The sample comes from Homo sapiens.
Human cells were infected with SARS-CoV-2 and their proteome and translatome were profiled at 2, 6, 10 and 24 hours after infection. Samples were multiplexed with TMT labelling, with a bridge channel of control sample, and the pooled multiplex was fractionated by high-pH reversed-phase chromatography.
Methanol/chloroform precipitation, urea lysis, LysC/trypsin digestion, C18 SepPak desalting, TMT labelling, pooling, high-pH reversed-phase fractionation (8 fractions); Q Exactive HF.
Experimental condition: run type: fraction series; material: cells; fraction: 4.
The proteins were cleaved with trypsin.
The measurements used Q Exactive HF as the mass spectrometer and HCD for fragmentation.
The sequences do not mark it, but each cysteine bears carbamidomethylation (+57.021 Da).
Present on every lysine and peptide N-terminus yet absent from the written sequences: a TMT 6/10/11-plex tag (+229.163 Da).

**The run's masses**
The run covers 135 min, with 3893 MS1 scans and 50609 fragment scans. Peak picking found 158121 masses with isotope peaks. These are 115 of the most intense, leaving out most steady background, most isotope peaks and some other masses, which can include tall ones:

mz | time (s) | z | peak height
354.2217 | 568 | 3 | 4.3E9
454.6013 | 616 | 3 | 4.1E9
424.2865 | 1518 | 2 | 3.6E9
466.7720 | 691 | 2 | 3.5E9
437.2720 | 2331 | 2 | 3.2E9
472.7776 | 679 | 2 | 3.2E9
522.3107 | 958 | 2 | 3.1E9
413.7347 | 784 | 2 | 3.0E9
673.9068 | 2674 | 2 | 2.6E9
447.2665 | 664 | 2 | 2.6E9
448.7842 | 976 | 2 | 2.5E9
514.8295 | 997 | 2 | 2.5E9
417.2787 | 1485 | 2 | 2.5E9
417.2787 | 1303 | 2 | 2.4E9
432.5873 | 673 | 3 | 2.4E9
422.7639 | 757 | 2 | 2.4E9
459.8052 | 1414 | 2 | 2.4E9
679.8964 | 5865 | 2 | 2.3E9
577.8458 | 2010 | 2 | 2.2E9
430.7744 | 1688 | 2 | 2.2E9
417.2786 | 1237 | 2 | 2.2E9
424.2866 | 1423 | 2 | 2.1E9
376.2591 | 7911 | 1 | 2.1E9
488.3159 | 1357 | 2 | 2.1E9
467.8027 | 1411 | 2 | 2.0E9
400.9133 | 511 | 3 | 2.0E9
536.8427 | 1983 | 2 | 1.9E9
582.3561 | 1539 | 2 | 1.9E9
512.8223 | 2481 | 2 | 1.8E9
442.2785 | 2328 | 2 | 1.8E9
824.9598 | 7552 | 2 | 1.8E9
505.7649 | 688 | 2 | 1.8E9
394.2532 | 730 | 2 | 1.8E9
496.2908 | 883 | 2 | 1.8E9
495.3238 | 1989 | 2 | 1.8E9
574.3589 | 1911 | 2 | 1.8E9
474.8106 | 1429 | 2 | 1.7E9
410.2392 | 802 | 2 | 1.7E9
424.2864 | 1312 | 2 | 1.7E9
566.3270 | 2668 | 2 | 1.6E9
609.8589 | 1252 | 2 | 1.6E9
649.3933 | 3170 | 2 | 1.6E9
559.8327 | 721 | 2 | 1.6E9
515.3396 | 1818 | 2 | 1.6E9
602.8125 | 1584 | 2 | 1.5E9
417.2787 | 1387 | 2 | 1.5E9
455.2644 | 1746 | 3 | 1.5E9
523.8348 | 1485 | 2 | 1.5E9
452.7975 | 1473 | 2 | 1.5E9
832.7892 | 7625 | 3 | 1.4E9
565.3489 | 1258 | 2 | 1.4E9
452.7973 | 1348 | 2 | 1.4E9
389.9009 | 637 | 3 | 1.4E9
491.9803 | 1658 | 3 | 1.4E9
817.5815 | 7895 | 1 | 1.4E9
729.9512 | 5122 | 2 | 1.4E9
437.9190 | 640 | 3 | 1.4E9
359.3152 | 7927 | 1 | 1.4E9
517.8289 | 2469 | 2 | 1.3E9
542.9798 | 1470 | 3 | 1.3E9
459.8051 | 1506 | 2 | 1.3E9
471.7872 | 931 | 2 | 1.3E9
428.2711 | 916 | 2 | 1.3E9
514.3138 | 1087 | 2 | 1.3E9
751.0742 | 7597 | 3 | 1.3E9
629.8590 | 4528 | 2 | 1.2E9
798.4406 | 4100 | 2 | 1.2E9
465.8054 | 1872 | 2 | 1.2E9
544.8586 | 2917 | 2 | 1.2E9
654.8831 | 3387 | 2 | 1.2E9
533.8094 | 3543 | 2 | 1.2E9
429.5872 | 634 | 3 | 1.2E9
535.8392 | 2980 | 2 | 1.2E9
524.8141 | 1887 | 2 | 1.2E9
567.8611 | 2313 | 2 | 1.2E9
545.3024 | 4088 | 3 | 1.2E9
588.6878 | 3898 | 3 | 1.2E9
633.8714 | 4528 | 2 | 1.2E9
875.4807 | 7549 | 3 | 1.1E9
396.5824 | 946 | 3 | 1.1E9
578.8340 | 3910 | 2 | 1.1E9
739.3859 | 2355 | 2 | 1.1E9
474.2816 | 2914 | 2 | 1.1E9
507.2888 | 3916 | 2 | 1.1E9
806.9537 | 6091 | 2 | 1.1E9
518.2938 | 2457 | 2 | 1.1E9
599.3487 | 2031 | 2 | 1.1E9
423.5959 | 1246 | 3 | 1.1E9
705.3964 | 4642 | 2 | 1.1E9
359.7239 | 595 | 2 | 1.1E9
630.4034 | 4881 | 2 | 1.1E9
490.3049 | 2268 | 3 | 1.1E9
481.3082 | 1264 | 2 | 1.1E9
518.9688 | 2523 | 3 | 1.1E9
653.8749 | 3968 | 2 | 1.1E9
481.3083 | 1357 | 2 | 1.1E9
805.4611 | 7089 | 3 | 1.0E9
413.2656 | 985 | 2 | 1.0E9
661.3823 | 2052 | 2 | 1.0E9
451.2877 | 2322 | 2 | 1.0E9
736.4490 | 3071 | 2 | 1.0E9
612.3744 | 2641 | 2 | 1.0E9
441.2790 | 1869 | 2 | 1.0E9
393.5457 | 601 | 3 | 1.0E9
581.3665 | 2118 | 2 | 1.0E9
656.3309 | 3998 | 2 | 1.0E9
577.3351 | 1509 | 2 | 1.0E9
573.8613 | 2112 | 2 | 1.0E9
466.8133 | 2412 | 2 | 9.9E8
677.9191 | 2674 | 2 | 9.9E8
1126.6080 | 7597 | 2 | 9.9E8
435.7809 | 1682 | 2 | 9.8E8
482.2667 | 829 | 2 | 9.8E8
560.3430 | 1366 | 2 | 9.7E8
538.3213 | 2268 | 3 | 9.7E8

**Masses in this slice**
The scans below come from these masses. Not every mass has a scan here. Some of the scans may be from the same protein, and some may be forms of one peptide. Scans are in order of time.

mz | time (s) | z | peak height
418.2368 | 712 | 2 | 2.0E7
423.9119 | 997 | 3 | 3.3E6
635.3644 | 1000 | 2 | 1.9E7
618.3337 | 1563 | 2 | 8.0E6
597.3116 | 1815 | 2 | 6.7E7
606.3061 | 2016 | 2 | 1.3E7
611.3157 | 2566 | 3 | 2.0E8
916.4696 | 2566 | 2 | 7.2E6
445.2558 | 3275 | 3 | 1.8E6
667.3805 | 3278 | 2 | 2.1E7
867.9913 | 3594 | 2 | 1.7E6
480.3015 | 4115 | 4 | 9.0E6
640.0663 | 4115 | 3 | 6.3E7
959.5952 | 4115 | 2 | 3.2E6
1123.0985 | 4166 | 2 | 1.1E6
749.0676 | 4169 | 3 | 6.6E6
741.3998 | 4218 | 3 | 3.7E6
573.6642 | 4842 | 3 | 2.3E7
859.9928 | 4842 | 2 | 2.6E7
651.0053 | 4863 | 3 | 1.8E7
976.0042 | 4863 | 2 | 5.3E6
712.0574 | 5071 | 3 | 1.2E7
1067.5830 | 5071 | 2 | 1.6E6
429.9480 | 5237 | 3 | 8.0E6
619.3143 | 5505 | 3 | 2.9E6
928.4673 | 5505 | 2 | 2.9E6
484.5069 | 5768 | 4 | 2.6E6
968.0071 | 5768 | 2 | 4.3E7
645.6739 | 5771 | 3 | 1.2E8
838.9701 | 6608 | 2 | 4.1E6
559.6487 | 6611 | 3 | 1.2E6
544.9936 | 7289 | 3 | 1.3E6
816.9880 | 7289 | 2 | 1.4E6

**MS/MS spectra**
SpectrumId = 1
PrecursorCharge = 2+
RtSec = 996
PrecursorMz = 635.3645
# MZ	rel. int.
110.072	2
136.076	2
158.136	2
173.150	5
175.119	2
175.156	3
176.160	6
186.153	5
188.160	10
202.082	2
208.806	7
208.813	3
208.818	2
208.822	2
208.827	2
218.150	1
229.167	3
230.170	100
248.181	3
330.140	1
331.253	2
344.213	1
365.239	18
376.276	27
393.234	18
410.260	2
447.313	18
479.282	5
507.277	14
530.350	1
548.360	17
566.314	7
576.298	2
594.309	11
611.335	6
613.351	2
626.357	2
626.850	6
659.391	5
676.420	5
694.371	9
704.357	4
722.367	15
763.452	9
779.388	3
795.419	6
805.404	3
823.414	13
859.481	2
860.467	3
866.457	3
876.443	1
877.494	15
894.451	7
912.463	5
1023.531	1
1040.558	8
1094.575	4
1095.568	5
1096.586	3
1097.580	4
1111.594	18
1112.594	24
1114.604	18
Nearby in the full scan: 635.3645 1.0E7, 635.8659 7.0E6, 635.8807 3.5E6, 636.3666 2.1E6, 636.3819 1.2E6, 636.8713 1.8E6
First choice: YNSQTAK (confident, 99%)
Fragment annotation: 376.276 y1; 447.313 y2; 548.360 y3; 676.420 y4; 763.452 y5; 877.494 y6; 393.234 b1; 507.277 b2; 594.309 b3; 722.367 b4; 823.414 b5; 894.451 b6; 530.350 y3-H2O; 659.391 y4-NH3; 859.481 y6-H2O; 860.467 y6-NH3; 576.298 b3-H2O; 704.357 b4-H2O; 805.404 b5-H2O; 876.443 b6-H2O; 365.239 a1; 479.282 a2; 566.314 a3; 694.371 a4; 795.419 a5; 866.457 a6; 626.357 precursor-H2O 2+; 626.850 precursor-NH3 2+; 202.082 int. NS; 330.140 int. NSQ; 136.076 imm Y; 230.170 intact tag

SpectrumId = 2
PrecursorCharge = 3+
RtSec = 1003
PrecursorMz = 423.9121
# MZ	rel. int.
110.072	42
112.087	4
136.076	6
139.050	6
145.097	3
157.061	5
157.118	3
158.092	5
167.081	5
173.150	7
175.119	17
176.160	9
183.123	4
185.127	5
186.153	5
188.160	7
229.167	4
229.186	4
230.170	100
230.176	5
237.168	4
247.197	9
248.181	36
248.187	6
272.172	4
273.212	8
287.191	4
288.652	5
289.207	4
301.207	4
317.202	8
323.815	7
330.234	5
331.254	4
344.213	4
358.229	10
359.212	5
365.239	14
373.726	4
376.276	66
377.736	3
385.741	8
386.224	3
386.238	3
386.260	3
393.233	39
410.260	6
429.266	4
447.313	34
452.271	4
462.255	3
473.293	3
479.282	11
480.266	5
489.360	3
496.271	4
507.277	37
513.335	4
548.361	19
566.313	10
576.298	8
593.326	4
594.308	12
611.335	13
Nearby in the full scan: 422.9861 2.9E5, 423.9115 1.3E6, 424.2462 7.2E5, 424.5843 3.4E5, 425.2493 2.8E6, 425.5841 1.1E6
Same neutral mass as scan 1, at another charge and at about the same time. The peaks in common include that scan's b1, b2, b3, y1, y2 and y3.
First choice: YNSQTAK (confident, 98%)
Fragment annotation: 376.276 y1; 447.313 y2; 548.361 y3; 393.233 b1; 507.277 b2; 594.308 b3; 576.298 b3-H2O; 365.239 a1; 479.282 a2; 566.313 a3; 136.076 imm Y; 230.170 intact tag

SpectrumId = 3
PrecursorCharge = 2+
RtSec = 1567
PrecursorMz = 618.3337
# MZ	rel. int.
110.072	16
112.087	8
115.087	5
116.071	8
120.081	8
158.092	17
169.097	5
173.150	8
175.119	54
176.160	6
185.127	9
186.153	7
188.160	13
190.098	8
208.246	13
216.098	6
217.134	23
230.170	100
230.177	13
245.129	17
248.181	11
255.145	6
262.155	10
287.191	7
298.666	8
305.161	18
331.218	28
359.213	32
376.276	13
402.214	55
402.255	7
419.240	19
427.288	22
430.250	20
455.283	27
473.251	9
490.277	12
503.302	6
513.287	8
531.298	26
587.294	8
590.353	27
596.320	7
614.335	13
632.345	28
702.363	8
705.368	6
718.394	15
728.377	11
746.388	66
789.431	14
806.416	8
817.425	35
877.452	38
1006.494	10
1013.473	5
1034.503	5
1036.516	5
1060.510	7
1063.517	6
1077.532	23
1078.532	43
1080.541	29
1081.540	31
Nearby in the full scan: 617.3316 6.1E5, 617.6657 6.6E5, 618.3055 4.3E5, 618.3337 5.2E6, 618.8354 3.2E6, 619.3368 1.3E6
First choice: EATTNAPFR (confident, 99%)
Fragment annotation: 175.119 y1; 419.240 y3; 490.277 y4; 705.368 y6; 806.416 y7; 877.452 y8; 359.213 b1; 430.250 b2; 531.298 b3; 632.345 b4; 746.388 b5; 817.425 b6; 158.092 y1-NH3; 305.161 y2-NH3; 402.214 y3-NH3; 473.251 y4-NH3; 587.294 y5-NH3; 513.287 b3-H2O; 614.335 b4-H2O; 728.377 b5-H2O; 331.218 a1; 402.255 a2; 503.302 a3; 718.394 a5; 789.431 a6; 169.097 int. AP; 216.098 int. TN; 217.134 int. PF-CO; 245.129 int. PF; 112.087 imm R-NH3; 120.081 imm F; 230.170 intact tag

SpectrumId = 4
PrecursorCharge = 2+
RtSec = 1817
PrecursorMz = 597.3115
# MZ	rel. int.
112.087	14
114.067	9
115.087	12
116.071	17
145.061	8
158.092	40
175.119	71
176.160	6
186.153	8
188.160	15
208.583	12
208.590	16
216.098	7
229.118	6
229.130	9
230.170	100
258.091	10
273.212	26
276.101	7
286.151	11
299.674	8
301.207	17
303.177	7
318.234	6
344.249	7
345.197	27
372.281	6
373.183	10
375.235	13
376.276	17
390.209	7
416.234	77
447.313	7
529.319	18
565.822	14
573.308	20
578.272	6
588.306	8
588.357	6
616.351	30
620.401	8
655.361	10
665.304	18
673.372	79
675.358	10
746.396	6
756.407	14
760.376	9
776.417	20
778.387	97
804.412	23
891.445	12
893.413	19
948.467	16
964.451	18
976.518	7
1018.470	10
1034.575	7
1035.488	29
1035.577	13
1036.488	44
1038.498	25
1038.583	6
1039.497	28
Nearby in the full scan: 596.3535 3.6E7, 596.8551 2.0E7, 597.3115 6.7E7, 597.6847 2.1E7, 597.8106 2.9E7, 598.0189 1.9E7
First choice: ADLSGMSGAR (confident, 99%)
Fragment annotation: 175.119 y1; 303.177 y3; 390.209 y4; 578.272 y6; 665.304 y7; 778.387 y8; 893.413 y9; 301.207 b1; 416.234 b2; 529.319 b3; 616.351 b4; 673.372 b5; 804.412 b6; 891.445 b7; 948.467 b8; 158.092 y1-NH3; 229.130 y2-NH3; 286.151 y3-NH3; 373.183 y4-NH3; 760.376 y8-H2O; 655.361 b5-H2O; 273.212 a1; 588.357 a4; 776.417 a6; 588.306 precursor-H2O 2+; 145.061 int. SG; 216.098 int. SGA; 229.118 int. DL; 258.091 int. SGM-H2O; 276.101 int. SGM; 112.087 imm R-NH3; 230.170 intact tag

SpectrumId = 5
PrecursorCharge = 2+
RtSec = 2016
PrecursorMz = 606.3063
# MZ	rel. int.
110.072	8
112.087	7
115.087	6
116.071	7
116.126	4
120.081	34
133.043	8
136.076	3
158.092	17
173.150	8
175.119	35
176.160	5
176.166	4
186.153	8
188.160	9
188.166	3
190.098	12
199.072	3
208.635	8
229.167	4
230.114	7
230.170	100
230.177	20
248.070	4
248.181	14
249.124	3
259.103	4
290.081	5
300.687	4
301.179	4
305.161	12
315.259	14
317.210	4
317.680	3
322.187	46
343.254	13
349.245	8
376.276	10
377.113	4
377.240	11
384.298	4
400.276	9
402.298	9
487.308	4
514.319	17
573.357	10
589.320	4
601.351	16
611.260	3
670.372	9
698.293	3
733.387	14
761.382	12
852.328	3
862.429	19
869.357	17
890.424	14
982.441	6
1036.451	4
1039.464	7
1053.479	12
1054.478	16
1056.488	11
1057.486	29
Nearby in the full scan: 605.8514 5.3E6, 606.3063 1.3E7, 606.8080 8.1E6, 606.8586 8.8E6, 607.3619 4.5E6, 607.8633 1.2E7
First choice: LGNSCEFR (confident, 99%)
Fragment annotation: 175.119 y1; 322.187 y2; 611.260 y4; 698.293 y5; 869.357 y7; 343.254 b1; 400.276 b2; 514.319 b3; 601.351 b4; 761.382 b5; 890.424 b6; 158.092 y1-NH3; 305.161 y2-NH3; 852.328 y7-NH3; 315.259 a1; 573.357 a4; 733.387 a5; 862.429 a6; 259.103 int. GNS; 377.113 int. SCE; 112.087 imm R-NH3; 120.081 imm F; 133.043 imm C(cam); 230.170 intact tag

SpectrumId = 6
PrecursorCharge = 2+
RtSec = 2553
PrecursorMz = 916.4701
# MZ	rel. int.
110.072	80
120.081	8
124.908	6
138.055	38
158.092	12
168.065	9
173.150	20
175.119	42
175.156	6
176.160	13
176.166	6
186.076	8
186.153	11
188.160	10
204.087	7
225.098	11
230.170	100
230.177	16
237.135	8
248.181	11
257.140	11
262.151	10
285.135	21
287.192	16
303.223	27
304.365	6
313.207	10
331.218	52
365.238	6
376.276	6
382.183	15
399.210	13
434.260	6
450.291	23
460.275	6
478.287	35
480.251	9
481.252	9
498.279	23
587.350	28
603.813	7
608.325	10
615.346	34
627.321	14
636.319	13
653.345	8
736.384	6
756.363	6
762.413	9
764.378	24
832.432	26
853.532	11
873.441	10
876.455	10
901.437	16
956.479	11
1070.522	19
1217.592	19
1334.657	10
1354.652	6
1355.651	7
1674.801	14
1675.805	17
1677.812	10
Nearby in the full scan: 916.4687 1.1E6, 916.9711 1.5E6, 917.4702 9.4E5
First choice: TFHFNTVEEVHSR (confident, 99%)
Fragment annotation: 175.119 y1; 262.151 y2; 399.210 y3; 498.279 y4; 627.321 y5; 756.363 y6; 956.479 y8; 1070.522 y9; 1217.592 y10; 1354.652 y11; 331.218 b1; 478.287 b2; 615.346 b3; 762.413 b4; 876.455 b5; 1334.657 b9; 158.092 y1-NH3; 382.183 y3-NH3; 481.252 y4-NH3; 460.275 b2-H2O; 480.251 b6-H2O 2+; 303.223 a1; 450.291 a2; 587.350 a3; 225.098 int. HS; 237.135 int. VH; 257.140 int. FH-CO; 285.135 int. FH; 110.072 imm H; 120.081 imm F; 230.170 intact tag; 1355.651 y11 isotope
Probable co-eluting peptide: YNEQHVPGSPFTAR (2+), giving 636.319 b3; 764.378 b4; 832.432 y8; 901.437 b5

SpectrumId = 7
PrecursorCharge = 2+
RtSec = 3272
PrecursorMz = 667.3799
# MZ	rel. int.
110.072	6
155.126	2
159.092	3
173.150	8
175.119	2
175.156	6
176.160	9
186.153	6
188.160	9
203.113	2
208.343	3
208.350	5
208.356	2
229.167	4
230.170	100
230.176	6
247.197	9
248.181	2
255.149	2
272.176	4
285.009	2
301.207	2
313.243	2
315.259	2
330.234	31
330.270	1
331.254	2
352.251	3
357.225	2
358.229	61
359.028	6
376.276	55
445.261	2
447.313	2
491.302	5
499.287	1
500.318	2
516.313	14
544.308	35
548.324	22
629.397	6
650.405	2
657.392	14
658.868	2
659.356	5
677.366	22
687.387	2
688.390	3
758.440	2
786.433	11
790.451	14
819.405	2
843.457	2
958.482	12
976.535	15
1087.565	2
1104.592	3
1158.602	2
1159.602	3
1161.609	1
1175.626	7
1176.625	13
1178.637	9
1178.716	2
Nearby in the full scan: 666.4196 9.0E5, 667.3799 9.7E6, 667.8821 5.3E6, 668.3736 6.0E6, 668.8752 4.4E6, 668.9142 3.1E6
First choice: QWIEGDK (confident, 99%)
Fragment annotation: 376.276 y1; 491.302 y2; 548.324 y3; 677.366 y4; 790.451 y5; 976.535 y6; 358.229 b1; 544.308 b2; 657.392 b3; 786.433 b4; 843.457 b5; 958.482 b6; 659.356 y4-H2O; 330.234 a1; 516.313 a2; 629.397 a3; 758.440 a4; 658.868 precursor-NH3 2+; 159.092 imm W; 230.170 intact tag

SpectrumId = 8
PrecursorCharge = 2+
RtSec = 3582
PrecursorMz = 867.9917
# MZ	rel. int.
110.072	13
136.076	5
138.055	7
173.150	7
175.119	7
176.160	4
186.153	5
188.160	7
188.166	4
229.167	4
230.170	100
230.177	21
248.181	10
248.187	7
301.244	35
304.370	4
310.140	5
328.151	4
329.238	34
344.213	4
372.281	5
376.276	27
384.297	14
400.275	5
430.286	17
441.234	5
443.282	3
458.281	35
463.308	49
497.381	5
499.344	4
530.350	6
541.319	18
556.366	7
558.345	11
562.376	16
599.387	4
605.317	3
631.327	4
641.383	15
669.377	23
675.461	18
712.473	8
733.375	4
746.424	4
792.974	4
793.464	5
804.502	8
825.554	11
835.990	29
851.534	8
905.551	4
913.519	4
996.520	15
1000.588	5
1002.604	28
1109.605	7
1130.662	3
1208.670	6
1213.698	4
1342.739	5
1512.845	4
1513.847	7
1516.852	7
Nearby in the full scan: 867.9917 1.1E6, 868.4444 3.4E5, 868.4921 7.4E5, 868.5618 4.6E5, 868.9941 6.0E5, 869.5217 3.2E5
First choice: VEM(+15.99)QPTELVSK (confident, 99%)
Fragment annotation: 376.276 y1; 463.308 y2; 562.376 y3; 675.461 y4; 804.502 y5; 905.551 y6; 1002.604 y7; 1130.662 y8; 329.238 b1; 458.281 b2; 605.317 b3; 733.375 b4; 1213.698 y9-CH4SO; 1342.739 y10-CH4SO; 541.319 b3-CH4SO; 669.377 b4-CH4SO; 996.520 b7-CH4SO; 1109.605 b8-CH4SO; 1208.670 b9-CH4SO; 301.244 a1; 430.286 a2; 835.990 precursor-CH4SO 2+; 310.140 int. PTE-H2O; 328.151 int. PTE; 441.234 int. PTEL; 230.170 intact tag

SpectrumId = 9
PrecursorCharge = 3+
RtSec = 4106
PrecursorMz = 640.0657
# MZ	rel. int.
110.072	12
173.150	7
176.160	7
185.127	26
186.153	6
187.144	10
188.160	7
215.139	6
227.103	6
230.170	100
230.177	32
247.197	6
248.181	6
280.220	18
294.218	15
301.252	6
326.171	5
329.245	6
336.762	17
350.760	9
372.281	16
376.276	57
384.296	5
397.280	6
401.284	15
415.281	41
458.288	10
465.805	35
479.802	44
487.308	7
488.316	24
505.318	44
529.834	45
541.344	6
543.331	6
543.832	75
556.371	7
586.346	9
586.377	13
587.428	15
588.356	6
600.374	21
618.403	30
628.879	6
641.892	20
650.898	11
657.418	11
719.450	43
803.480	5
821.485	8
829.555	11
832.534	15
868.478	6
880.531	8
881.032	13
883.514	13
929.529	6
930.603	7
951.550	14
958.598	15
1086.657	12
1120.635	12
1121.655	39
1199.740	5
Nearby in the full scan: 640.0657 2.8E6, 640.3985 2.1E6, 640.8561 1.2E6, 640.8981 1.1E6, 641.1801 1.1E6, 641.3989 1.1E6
First choice: KIEEQLTLEK (confident, 99%)
Fragment annotation: 376.276 y1; 505.318 y2; 618.403 y3; 719.450 y4; 832.534 y5; 587.428 b1; 294.218 b1 2+; 350.760 b2 2+; 829.555 b3; 415.281 b3 2+; 958.598 b4; 479.802 b4 2+; 1086.657 b5; 543.832 b5 2+; 1199.740 b6; 600.374 b6 2+; 650.898 b7 2+; 487.308 y2-H2O; 641.892 b7-H2O 2+; 930.603 a4; 187.144 int. LT-CO; 215.139 int. LT; 230.170 intact tag

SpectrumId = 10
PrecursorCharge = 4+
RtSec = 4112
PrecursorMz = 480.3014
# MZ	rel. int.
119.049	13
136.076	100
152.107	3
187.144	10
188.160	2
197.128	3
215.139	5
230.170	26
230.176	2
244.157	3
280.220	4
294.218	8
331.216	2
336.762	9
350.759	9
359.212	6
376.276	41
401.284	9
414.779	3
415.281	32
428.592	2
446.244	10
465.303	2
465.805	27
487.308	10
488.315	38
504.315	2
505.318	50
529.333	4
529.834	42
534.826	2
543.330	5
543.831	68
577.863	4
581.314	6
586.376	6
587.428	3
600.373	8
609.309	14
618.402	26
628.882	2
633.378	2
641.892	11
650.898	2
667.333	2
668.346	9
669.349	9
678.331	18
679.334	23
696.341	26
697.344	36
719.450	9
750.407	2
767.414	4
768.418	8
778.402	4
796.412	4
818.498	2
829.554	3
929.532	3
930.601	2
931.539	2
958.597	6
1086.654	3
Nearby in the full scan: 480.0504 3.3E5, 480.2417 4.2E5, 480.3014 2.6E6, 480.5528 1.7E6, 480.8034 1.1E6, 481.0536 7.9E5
Same neutral mass as scan 9, in a different charge state and at about the same time. Recurring here: that scan's b5, b5 2+, b6 2+, b7 2+, y1, y2, y3 and y4.
First choice: KIEEQLTLEK (confident, 99%)
Fragment annotation: 376.276 y1; 505.318 y2; 618.402 y3; 719.450 y4; 587.428 b1; 294.218 b1 2+; 350.759 b2 2+; 829.554 b3; 415.281 b3 2+; 958.597 b4; 1086.654 b5; 543.831 b5 2+; 600.373 b6 2+; 650.898 b7 2+; 487.308 y2-H2O; 244.157 y2-H2O 2+; 534.826 b5-H2O 2+; 641.892 b7-H2O 2+; 930.601 a4; 230.170 intact tag

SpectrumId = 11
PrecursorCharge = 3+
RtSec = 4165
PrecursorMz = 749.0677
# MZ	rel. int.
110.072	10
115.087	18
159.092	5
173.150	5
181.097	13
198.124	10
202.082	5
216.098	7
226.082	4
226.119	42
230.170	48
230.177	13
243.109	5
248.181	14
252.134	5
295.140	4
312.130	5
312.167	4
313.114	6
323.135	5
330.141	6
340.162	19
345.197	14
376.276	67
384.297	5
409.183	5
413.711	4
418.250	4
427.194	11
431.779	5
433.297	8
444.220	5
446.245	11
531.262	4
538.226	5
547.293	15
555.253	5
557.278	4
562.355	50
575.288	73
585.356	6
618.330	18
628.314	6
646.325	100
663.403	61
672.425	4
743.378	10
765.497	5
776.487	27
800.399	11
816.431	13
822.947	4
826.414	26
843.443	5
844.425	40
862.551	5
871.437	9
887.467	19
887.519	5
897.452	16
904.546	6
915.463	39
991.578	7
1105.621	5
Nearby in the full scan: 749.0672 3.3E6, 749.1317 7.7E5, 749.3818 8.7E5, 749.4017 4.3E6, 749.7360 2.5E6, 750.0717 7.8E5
First choice: DTEAPTAPQNSQLTWK (confident, 99%)
Fragment annotation: 376.276 y1; 562.355 y2; 663.403 y3; 776.487 y4; 904.546 y5; 991.578 y6; 1105.621 y7; 345.197 b1; 446.245 b2; 575.288 b3; 646.325 b4; 743.378 b5; 844.425 b6; 915.463 b7; 887.519 y5-NH3; 557.278 b3-H2O; 628.314 b4-H2O; 826.414 b6-H2O; 897.452 b7-H2O; 418.250 a2; 547.293 a3; 618.330 a4; 816.431 a6; 887.467 a7; 198.124 int. PQ-CO; 202.082 int. NS; 216.098 int. SQ; 226.119 int. PQ; 243.109 int. QN; 312.130 int. QNS-H2O; 330.141 int. QNS; 340.162 int. PQN; 427.194 int. PQNS; 555.253 int. PQNSQ; 159.092 imm W; 230.170 intact tag

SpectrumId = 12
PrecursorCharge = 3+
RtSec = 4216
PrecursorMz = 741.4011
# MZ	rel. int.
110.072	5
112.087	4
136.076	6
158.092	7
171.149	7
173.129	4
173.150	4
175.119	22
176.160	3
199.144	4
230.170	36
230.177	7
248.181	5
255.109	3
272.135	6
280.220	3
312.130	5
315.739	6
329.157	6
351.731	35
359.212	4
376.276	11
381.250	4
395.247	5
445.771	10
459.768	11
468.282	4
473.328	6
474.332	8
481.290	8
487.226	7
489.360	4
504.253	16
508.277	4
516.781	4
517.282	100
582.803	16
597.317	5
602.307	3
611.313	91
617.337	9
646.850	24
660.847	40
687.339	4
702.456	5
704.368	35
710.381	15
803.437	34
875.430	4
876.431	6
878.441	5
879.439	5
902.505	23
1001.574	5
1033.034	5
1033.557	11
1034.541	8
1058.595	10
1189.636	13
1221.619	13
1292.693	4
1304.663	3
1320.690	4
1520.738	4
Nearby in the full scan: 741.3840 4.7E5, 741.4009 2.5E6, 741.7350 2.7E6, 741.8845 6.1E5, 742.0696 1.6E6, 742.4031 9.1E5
First choice: KDSEDMGVVVSLGTGNR (confident, 99%)
Fragment annotation: 175.119 y1; 504.253 y5; 617.337 y6; 704.368 y7; 803.437 y8; 902.505 y9; 1001.574 y10; 1058.595 y11; 1189.636 y12; 1304.663 y13; 1520.738 y15; 702.456 b2; 351.731 b2 2+; 395.247 b3 2+; 459.768 b4 2+; 1033.557 b5; 517.282 b5 2+; 582.803 b6 2+; 1221.619 b7; 611.313 b7 2+; 1320.690 b8; 660.847 b8 2+; 710.381 b9 2+; 158.092 y1-NH3; 272.135 y2-NH3; 329.157 y3-NH3; 487.226 y5-NH3; 687.339 y7-NH3; 508.277 b5-H2O 2+; 602.307 b7-H2O 2+; 1292.693 a8; 171.149 int. VV-CO; 199.144 int. VV; 112.087 imm R-NH3; 230.170 intact tag

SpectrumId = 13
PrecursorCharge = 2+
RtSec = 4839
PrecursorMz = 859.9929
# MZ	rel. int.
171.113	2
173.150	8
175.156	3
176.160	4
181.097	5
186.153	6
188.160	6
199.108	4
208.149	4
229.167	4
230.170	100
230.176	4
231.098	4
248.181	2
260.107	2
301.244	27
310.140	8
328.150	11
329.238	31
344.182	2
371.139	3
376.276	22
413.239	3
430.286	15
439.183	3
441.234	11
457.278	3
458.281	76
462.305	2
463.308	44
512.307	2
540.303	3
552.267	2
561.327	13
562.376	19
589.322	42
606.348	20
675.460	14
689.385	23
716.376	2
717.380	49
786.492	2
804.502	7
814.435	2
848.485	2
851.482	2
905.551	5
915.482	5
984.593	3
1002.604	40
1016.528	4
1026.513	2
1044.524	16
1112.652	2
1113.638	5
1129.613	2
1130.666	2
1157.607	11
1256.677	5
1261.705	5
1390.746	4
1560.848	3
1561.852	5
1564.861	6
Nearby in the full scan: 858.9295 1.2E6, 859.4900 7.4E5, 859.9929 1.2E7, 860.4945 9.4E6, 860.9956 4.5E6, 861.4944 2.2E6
Relative to scan 8, the neutral mass is about 16.00 Da lighter. The peaks in common include that scan's y1, y2, y3, y4, y5, y6, y7 and y8. Moved by the same mass: that scan's b3 to 589.322, b4 to 717.380.
First choice: VEMQPTELVSK (confident, 99%)
Fragment annotation: 376.276 y1; 463.308 y2; 562.376 y3; 675.460 y4; 804.502 y5; 905.551 y6; 1002.604 y7; 1130.666 y8; 1261.705 y9; 1390.746 y10; 329.238 b1; 458.281 b2; 589.322 b3; 717.380 b4; 814.435 b5; 915.482 b6; 1044.524 b7; 1157.607 b8; 1256.677 b9; 786.492 y5-H2O; 984.593 y7-H2O; 1112.652 y8-H2O; 1113.638 y8-NH3; 1026.513 b7-H2O; 301.244 a1; 430.286 a2; 561.327 a3; 689.385 a4; 1016.528 a7; 1129.613 a8; 851.482 precursor-NH3 2+; 171.113 int. PT-CO; 181.097 int. PT-H2O; 199.108 int. PT; 231.098 int. TE; 260.107 int. MQ; 310.140 int. PTE-H2O; 328.150 int. PTE; 344.182 int. TEL; 441.234 int. PTEL; 540.303 int. PTELV; 230.170 intact tag

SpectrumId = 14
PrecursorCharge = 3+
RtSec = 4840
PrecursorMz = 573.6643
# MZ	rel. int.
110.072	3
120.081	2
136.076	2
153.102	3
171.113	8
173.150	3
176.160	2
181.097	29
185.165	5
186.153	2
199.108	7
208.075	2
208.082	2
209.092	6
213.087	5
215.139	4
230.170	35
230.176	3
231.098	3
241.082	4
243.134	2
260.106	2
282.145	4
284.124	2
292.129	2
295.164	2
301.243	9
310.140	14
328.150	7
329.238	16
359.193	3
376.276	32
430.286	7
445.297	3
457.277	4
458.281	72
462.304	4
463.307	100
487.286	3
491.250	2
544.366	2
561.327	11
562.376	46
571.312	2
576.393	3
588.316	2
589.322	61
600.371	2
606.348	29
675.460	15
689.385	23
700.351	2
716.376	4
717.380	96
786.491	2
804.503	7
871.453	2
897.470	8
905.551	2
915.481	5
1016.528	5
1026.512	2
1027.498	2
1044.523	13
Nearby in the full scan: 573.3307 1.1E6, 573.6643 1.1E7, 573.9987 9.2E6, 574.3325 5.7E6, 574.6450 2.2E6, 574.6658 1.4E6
The same neutral mass as scan 13, at another charge and at about the same time. The peaks in common include scan 13's b6, b7, y1, y2, y3, y4, y5 and y6.
First choice: VEMQPTELVSK (confident, 99%)
Fragment annotation: 376.276 y1; 463.307 y2; 562.376 y3; 675.460 y4; 804.503 y5; 905.551 y6; 329.238 b1; 458.281 b2; 589.322 b3; 717.380 b4; 915.481 b6; 1044.523 b7; 445.297 y2-H2O; 544.366 y3-H2O; 786.491 y5-H2O; 571.312 b3-H2O; 700.351 b4-NH3; 897.470 b6-H2O; 1026.512 b7-H2O; 1027.498 b7-NH3; 301.243 a1; 430.286 a2; 561.327 a3; 689.385 a4; 1016.528 a7; 171.113 int. PT-CO; 181.097 int. PT-H2O; 199.108 int. PT; 213.087 int. TE-H2O; 215.139 int. EL-CO; 231.098 int. TE; 243.134 int. EL; 260.106 int. MQ; 310.140 int. PTE-H2O; 328.150 int. PTE; 230.170 intact tag

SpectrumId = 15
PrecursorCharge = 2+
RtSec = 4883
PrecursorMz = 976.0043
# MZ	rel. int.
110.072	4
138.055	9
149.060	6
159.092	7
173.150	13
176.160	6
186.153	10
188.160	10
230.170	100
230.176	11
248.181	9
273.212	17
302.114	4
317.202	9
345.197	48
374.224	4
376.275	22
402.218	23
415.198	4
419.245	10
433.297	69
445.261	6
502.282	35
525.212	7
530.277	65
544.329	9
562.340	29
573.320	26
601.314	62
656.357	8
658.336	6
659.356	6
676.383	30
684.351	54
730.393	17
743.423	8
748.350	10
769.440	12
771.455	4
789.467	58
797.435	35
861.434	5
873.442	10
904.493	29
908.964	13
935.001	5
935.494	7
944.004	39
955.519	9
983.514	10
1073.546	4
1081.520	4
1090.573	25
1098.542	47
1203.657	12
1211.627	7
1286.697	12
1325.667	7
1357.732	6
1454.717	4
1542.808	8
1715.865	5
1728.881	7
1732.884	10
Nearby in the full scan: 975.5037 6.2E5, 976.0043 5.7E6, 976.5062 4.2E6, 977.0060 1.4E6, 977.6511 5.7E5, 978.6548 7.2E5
First choice: DGQAM(+15.99)LWDLNEGK (confident, 99%)
Fragment annotation: 376.275 y1; 433.297 y2; 562.340 y3; 676.383 y4; 789.467 y5; 904.493 y6; 1090.573 y7; 1203.657 y8; 345.197 b1; 402.218 b2; 530.277 b3; 601.314 b4; 748.350 b5; 861.434 b6; 544.329 y3-H2O; 659.356 y4-NH3; 771.455 y5-H2O; 1073.546 y7-NH3; 1286.697 y9-CH4SO; 1357.732 y10-CH4SO; 1542.808 y12-CH4SO; 684.351 b5-CH4SO; 797.435 b6-CH4SO; 983.514 b7-CH4SO; 1098.542 b8-CH4SO; 1211.627 b9-CH4SO; 1325.667 b10-CH4SO; 1454.717 b11-CH4SO; 317.202 a1; 374.224 a2; 502.282 a3; 573.320 a4; 944.004 precursor-CH4SO 2+; 302.114 int. WD; 415.198 int. LWD; 159.092 imm W; 230.170 intact tag

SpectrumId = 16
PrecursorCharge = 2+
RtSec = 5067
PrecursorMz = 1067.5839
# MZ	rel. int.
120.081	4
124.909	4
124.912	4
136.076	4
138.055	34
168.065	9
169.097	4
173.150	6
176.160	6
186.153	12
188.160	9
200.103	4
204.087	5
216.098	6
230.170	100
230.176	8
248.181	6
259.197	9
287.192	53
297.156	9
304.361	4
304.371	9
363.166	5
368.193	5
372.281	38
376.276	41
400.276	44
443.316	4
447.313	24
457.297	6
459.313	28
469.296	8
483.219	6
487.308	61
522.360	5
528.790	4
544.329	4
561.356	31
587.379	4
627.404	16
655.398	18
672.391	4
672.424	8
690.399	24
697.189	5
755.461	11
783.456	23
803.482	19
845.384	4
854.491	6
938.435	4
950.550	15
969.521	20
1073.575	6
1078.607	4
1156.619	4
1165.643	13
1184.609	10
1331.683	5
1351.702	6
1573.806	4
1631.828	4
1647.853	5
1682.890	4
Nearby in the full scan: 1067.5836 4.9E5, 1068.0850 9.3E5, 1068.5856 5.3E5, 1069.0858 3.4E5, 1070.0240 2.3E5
First choice: GLSPAQADSQFLENAK (confident, 99%)
Fragment annotation: 376.276 y1; 447.313 y2; 561.356 y3; 690.399 y4; 803.482 y5; 950.550 y6; 1078.607 y7; 1165.643 y8; 1351.702 y10; 1647.853 y13; 287.192 b1; 400.276 b2; 487.308 b3; 655.398 b5; 783.456 b6; 854.491 b7; 969.521 b8; 1184.609 b10; 1331.683 b11; 1573.806 b13; 544.329 y3-NH3; 672.391 y4-H2O; 469.296 b3-H2O; 259.197 a1; 372.281 a2; 459.313 a3; 627.404 a5; 755.461 a6; 1156.619 a10; 169.097 int. PA; 200.103 int. AQ; 216.098 int. SQ; 297.156 int. PAQ; 363.166 int. SQF; 368.193 int. PAQA; 483.219 int. PAQAD; 120.081 imm F; 230.170 intact tag

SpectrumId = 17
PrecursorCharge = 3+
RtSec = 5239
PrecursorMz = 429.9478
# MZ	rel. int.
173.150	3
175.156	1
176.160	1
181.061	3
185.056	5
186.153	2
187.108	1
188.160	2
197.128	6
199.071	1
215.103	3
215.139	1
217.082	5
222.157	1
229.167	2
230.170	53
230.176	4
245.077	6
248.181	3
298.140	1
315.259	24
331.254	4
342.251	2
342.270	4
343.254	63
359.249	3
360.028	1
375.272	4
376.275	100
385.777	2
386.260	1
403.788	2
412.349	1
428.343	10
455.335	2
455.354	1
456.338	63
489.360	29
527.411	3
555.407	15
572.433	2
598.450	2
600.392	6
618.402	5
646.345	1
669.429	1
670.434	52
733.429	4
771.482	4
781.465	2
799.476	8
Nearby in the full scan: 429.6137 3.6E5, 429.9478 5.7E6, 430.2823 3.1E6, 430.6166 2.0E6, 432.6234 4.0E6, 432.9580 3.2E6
First choice: IIVDELK (confident, 99%)
Fragment annotation: 376.275 y1; 489.360 y2; 618.402 y3; 733.429 y4; 343.254 b1; 456.338 b2; 555.407 b3; 670.434 b4; 799.476 b5; 359.249 y1-NH3; 600.392 y3-H2O; 781.465 b5-H2O; 315.259 a1; 428.343 a2; 527.411 a3; 771.482 a5; 187.108 int. VD-CO; 215.103 int. VD; 217.082 int. DE-CO; 245.077 int. DE; 230.170 intact tag

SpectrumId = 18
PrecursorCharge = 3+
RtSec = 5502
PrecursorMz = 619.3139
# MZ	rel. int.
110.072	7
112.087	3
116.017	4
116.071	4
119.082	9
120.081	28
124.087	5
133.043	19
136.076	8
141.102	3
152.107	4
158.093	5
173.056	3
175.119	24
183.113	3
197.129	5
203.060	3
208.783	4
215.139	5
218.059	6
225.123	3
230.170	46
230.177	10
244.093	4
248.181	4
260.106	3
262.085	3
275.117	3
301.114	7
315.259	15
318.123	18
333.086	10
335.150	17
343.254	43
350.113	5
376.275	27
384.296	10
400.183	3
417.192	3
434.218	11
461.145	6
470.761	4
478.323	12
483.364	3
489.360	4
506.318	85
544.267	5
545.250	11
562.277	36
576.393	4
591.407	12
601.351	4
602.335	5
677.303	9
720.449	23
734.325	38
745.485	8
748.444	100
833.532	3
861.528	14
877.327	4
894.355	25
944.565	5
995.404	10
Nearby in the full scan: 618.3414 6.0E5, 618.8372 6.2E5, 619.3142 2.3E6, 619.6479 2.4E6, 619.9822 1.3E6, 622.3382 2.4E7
First choice: LYLELTCGDQVCR (confident, 99%)
Fragment annotation: 175.119 y1; 335.150 y2; 434.218 y3; 562.277 y4; 677.303 y5; 734.325 y6; 894.355 y7; 995.404 y8; 343.254 b1; 506.318 b2; 748.444 b4; 861.528 b5; 158.093 y1-NH3; 318.123 y2-NH3; 417.192 y3-NH3; 544.267 y4-H2O; 545.250 y4-NH3; 877.327 y7-NH3; 944.565 b6-H2O; 315.259 a1; 478.323 a2; 591.407 a3; 720.449 a4; 833.532 a5; 173.056 int. GD; 197.129 int. LT-H2O; 215.139 int. LT; 218.059 int. CG; 244.093 int. DQ; 260.106 int. VC; 262.085 int. TC; 301.114 int. GDQ; 333.086 int. CGD; 400.183 int. GDQV; 461.145 int. CGDQ; 112.087 imm R-NH3; 133.043 imm C(cam); 136.076 imm Y; 230.170 intact tag

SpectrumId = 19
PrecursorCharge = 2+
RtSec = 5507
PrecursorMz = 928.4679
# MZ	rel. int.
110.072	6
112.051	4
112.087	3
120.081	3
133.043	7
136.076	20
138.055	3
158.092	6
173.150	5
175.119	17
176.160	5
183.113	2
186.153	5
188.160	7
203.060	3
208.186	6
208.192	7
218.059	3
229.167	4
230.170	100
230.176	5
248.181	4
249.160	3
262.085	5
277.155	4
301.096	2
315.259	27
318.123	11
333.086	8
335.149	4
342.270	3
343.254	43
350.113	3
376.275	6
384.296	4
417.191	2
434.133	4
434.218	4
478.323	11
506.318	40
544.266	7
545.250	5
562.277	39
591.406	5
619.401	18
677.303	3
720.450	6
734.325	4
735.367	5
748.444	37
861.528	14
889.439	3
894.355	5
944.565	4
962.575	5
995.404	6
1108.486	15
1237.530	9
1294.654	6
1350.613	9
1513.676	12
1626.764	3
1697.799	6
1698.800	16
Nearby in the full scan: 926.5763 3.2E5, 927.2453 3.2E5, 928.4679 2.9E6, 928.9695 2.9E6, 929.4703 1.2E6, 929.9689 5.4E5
Same neutral mass as scan 18, at another charge and at about the same time. Shared peaks include that scan's y1, y2, y3, y4, y5, y6, y7 and y8.
First choice: LYLELTCGDQVCR (confident, 99%)
Fragment annotation: 175.119 y1; 335.149 y2; 434.218 y3; 562.277 y4; 677.303 y5; 734.325 y6; 894.355 y7; 995.404 y8; 1108.486 y9; 1237.530 y10; 1350.613 y11; 1513.676 y12; 343.254 b1; 506.318 b2; 619.401 b3; 748.444 b4; 861.528 b5; 962.575 b6; 1294.654 b9; 158.092 y1-NH3; 318.123 y2-NH3; 417.191 y3-NH3; 544.266 y4-H2O; 545.250 y4-NH3; 944.565 b6-H2O; 315.259 a1; 478.323 a2; 591.406 a3; 720.450 a4; 218.059 int. CG; 249.160 int. YL-CO; 262.085 int. TC; 277.155 int. YL; 333.086 int. CGD; 434.133 int. TCGD; 112.087 imm R-NH3; 133.043 imm C(cam); 136.076 imm Y; 230.170 intact tag

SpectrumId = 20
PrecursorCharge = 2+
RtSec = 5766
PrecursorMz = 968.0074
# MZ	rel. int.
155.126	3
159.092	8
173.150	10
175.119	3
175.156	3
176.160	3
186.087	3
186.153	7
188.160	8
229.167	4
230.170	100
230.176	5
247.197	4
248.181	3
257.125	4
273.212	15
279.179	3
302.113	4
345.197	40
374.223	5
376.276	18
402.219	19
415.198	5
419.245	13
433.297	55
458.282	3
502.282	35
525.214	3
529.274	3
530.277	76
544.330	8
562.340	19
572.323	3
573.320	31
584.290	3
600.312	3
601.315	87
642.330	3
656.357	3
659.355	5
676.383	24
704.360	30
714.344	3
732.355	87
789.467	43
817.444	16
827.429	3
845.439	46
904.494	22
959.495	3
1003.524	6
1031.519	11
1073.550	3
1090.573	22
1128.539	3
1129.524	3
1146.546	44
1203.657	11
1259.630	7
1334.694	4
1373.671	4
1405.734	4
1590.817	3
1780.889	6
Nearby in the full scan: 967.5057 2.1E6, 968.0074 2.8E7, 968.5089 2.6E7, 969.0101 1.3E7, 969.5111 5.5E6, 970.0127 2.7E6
Against scan 15, the neutral mass is about 15.99 Da lighter. Shared peaks include that scan's y1, y2, y3, y4, y5, y6, y7 and y8. Moved by the same mass: scan 15's b5 to 732.355, b6 to 845.439.
First choice: DGQAMLWDLNEGK (confident, 99%)
Fragment annotation: 376.276 y1; 433.297 y2; 562.340 y3; 676.383 y4; 789.467 y5; 904.494 y6; 1090.573 y7; 1203.657 y8; 1334.694 y9; 1405.734 y10; 1590.817 y12; 345.197 b1; 402.219 b2; 530.277 b3; 601.315 b4; 732.355 b5; 845.439 b6; 1031.519 b7; 1146.546 b8; 1259.630 b9; 1373.671 b10; 544.330 y3-H2O; 659.355 y4-NH3; 1073.550 y7-NH3; 584.290 b4-NH3; 714.344 b5-H2O; 827.429 b6-H2O; 1128.539 b8-H2O; 1129.524 b8-NH3; 374.223 a2; 502.282 a3; 573.320 a4; 704.360 a5; 817.444 a6; 1003.524 a7; 959.495 precursor-NH3 2+; 186.087 int. GQ; 257.125 int. GQA; 302.113 int. WD; 415.198 int. LWD; 159.092 imm W; 230.170 intact tag

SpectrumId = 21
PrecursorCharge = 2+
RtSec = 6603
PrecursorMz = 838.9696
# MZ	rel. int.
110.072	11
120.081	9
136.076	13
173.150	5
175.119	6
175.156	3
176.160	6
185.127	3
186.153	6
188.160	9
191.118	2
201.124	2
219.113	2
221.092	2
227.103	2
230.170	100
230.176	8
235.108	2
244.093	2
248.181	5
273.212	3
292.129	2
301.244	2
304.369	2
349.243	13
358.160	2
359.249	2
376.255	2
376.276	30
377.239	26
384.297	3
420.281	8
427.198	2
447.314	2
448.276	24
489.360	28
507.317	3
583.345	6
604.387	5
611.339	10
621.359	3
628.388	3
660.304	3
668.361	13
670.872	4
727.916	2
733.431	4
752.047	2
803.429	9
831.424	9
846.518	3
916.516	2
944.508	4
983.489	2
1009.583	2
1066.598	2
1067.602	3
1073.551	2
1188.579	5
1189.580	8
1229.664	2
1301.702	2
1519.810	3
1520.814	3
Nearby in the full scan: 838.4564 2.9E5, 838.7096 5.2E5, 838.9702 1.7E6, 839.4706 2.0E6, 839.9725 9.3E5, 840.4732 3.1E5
First choice: FAYGYIEDLK (confident, 99%)
Fragment annotation: 376.276 y1; 489.360 y2; 604.387 y3; 733.431 y4; 846.518 y5; 1009.583 y6; 1066.598 y7; 1229.664 y8; 377.239 b1; 448.276 b2; 611.339 b3; 668.361 b4; 831.424 b5; 944.508 b6; 1073.551 b7; 1188.579 b8; 359.249 y1-NH3; 349.243 a1; 420.281 a2; 583.345 a3; 803.429 a5; 916.516 a6; 221.092 int. YG; 235.108 int. AY; 292.129 int. AYG; 358.160 int. IED; 120.081 imm F; 136.076 imm Y; 230.170 intact tag; 1067.602 y7 isotope

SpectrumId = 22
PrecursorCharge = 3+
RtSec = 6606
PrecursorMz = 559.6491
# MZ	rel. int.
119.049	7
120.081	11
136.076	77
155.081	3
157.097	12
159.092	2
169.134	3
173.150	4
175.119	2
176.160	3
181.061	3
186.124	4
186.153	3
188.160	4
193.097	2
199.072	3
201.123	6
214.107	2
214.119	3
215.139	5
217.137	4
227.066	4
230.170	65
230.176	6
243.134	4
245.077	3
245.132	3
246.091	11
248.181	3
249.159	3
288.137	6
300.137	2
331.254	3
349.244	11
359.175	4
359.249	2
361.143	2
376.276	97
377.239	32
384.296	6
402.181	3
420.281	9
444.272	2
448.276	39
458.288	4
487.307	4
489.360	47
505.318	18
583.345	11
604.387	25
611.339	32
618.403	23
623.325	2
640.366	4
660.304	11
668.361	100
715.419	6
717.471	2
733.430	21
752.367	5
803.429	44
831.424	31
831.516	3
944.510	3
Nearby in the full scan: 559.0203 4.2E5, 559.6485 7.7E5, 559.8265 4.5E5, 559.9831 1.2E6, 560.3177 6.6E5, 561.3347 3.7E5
The same neutral mass as scan 21, in a different charge state and at about the same time. Shared peaks include that scan's b3, b4, b5, b6, y1, y2, y3 and y4.
First choice: FAYGYIEDLK (confident, 99%)
Fragment annotation: 376.276 y1; 489.360 y2; 604.387 y3; 733.430 y4; 377.239 b1; 448.276 b2; 611.339 b3; 668.361 b4; 831.424 b5; 944.510 b6; 359.249 y1-NH3; 715.419 y4-H2O; 349.244 a1; 420.281 a2; 583.345 a3; 640.366 a4; 803.429 a5; 215.139 int. IE-CO; 227.066 int. ED-H2O; 243.134 int. IE; 245.077 int. ED; 120.081 imm F; 136.076 imm Y; 230.170 intact tag

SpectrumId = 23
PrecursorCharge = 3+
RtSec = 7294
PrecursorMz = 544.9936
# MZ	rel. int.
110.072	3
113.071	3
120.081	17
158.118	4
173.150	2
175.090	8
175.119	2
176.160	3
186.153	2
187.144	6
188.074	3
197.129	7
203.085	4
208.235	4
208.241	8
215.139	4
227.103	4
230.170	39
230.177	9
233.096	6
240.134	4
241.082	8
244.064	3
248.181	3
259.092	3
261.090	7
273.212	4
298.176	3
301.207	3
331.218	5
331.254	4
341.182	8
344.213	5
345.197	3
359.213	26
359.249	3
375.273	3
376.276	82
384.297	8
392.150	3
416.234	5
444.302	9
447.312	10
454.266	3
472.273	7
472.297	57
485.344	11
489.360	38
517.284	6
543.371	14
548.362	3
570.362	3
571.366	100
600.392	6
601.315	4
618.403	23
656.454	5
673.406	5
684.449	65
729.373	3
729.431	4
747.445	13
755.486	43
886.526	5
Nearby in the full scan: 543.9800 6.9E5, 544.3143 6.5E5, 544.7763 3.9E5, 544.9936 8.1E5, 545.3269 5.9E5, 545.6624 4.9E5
First choice: ELVIAMEELK (confident, 99%)
Fragment annotation: 376.276 y1; 489.360 y2; 618.403 y3; 747.445 y4; 359.213 b1; 472.297 b2; 571.366 b3; 684.449 b4; 755.486 b5; 886.526 b6; 359.249 y1-NH3; 600.392 y3-H2O; 729.431 y4-H2O; 331.218 a1; 444.302 a2; 543.371 a3; 656.454 a4; 175.090 int. AM-CO; 203.085 int. AM; 233.096 int. ME-CO; 241.082 int. EE-H2O; 259.092 int. EE; 261.090 int. ME; 230.170 intact tag

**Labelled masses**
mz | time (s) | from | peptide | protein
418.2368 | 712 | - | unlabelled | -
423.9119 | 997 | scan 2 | YNSQTAK | ADAR
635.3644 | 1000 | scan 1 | YNSQTAK | ADAR
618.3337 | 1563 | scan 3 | EATTNAPFR | SERPINB1
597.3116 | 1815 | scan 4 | ADLSGMSGAR | SERPINB1
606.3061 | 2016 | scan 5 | LGNSCEFR | ADAR
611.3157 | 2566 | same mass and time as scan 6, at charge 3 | TFHFNTVEEVHSR | SERPINB1
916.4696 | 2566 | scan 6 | TFHFNTVEEVHSR | SERPINB1
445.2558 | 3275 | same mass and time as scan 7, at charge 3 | QWIEGDK | RBP2
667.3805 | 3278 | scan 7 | QWIEGDK | RBP2
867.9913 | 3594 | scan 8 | VEM(+15.99)QPTELVSK | EPB41L2
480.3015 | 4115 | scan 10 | KIEEQLTLEK | SERPINB1
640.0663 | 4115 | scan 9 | KIEEQLTLEK | SERPINB1
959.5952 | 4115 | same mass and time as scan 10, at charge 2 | KIEEQLTLEK | SERPINB1
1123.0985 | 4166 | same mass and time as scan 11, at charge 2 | DTEAPTAPQNSQLTWK | STRN3
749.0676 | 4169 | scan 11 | DTEAPTAPQNSQLTWK | STRN3
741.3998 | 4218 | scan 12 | KDSEDMGVVVSLGTGNR | ADAR
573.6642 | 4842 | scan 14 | VEMQPTELVSK | EPB41L2
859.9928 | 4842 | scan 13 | VEMQPTELVSK | EPB41L2
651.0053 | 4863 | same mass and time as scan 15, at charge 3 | DGQAM(+15.99)LWDLNEGK | RACK1
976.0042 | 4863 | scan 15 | DGQAM(+15.99)LWDLNEGK | RACK1
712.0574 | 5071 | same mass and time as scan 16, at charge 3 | GLSPAQADSQFLENAK | EPB41L2
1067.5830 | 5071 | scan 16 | GLSPAQADSQFLENAK | EPB41L2
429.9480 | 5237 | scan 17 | IIVDELK | RACK1
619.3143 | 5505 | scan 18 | LYLELTCGDQVCR | RBP2
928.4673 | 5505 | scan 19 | LYLELTCGDQVCR | RBP2
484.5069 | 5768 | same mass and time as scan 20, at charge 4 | DGQAMLWDLNEGK | RACK1
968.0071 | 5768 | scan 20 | DGQAMLWDLNEGK | RACK1
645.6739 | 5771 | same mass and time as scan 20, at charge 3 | DGQAMLWDLNEGK | RACK1
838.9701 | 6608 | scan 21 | FAYGYIEDLK | SERPINB1
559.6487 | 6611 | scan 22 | FAYGYIEDLK | SERPINB1
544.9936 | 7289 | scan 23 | ELVIAMEELK | EXOC6B
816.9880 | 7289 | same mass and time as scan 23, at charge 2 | ELVIAMEELK | EXOC6B

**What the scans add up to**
- Scans 1, 2, 5 and 12: 3 peptides of Double-stranded RNA-specific adenosine deaminase (ADAR, P55265). These scans cover residues 626-633, 876-892 and 930-936 of its 1226 residues.
- Scans 3, 4, 6, 9, 10, 21 and 22: 5 peptides of Leukocyte elastase inhibitor (SERPINB1, P30740). These scans cover residues 57-69, 178-186, 204-213, 245-254 and 302-311 of its 379 residues.
- Scans 7, 18 and 19: 2 peptides of Retinol-binding protein 2 (RBP2, P50120). These scans cover residues 109-128 of its 134 residues.
- Scans 8, 13, 14 and 16: 2 peptides of Band 4.1-like protein 2 (EPB41L2, O43491). These scans cover residues 161-171 and 384-399 of its 1005 residues.
- Scans 15, 17 and 20: 2 peptides of Small ribosomal subunit protein RACK1 (RACK1, P63244). These scans cover residues 213-225 and 265-271 of its 317 residues.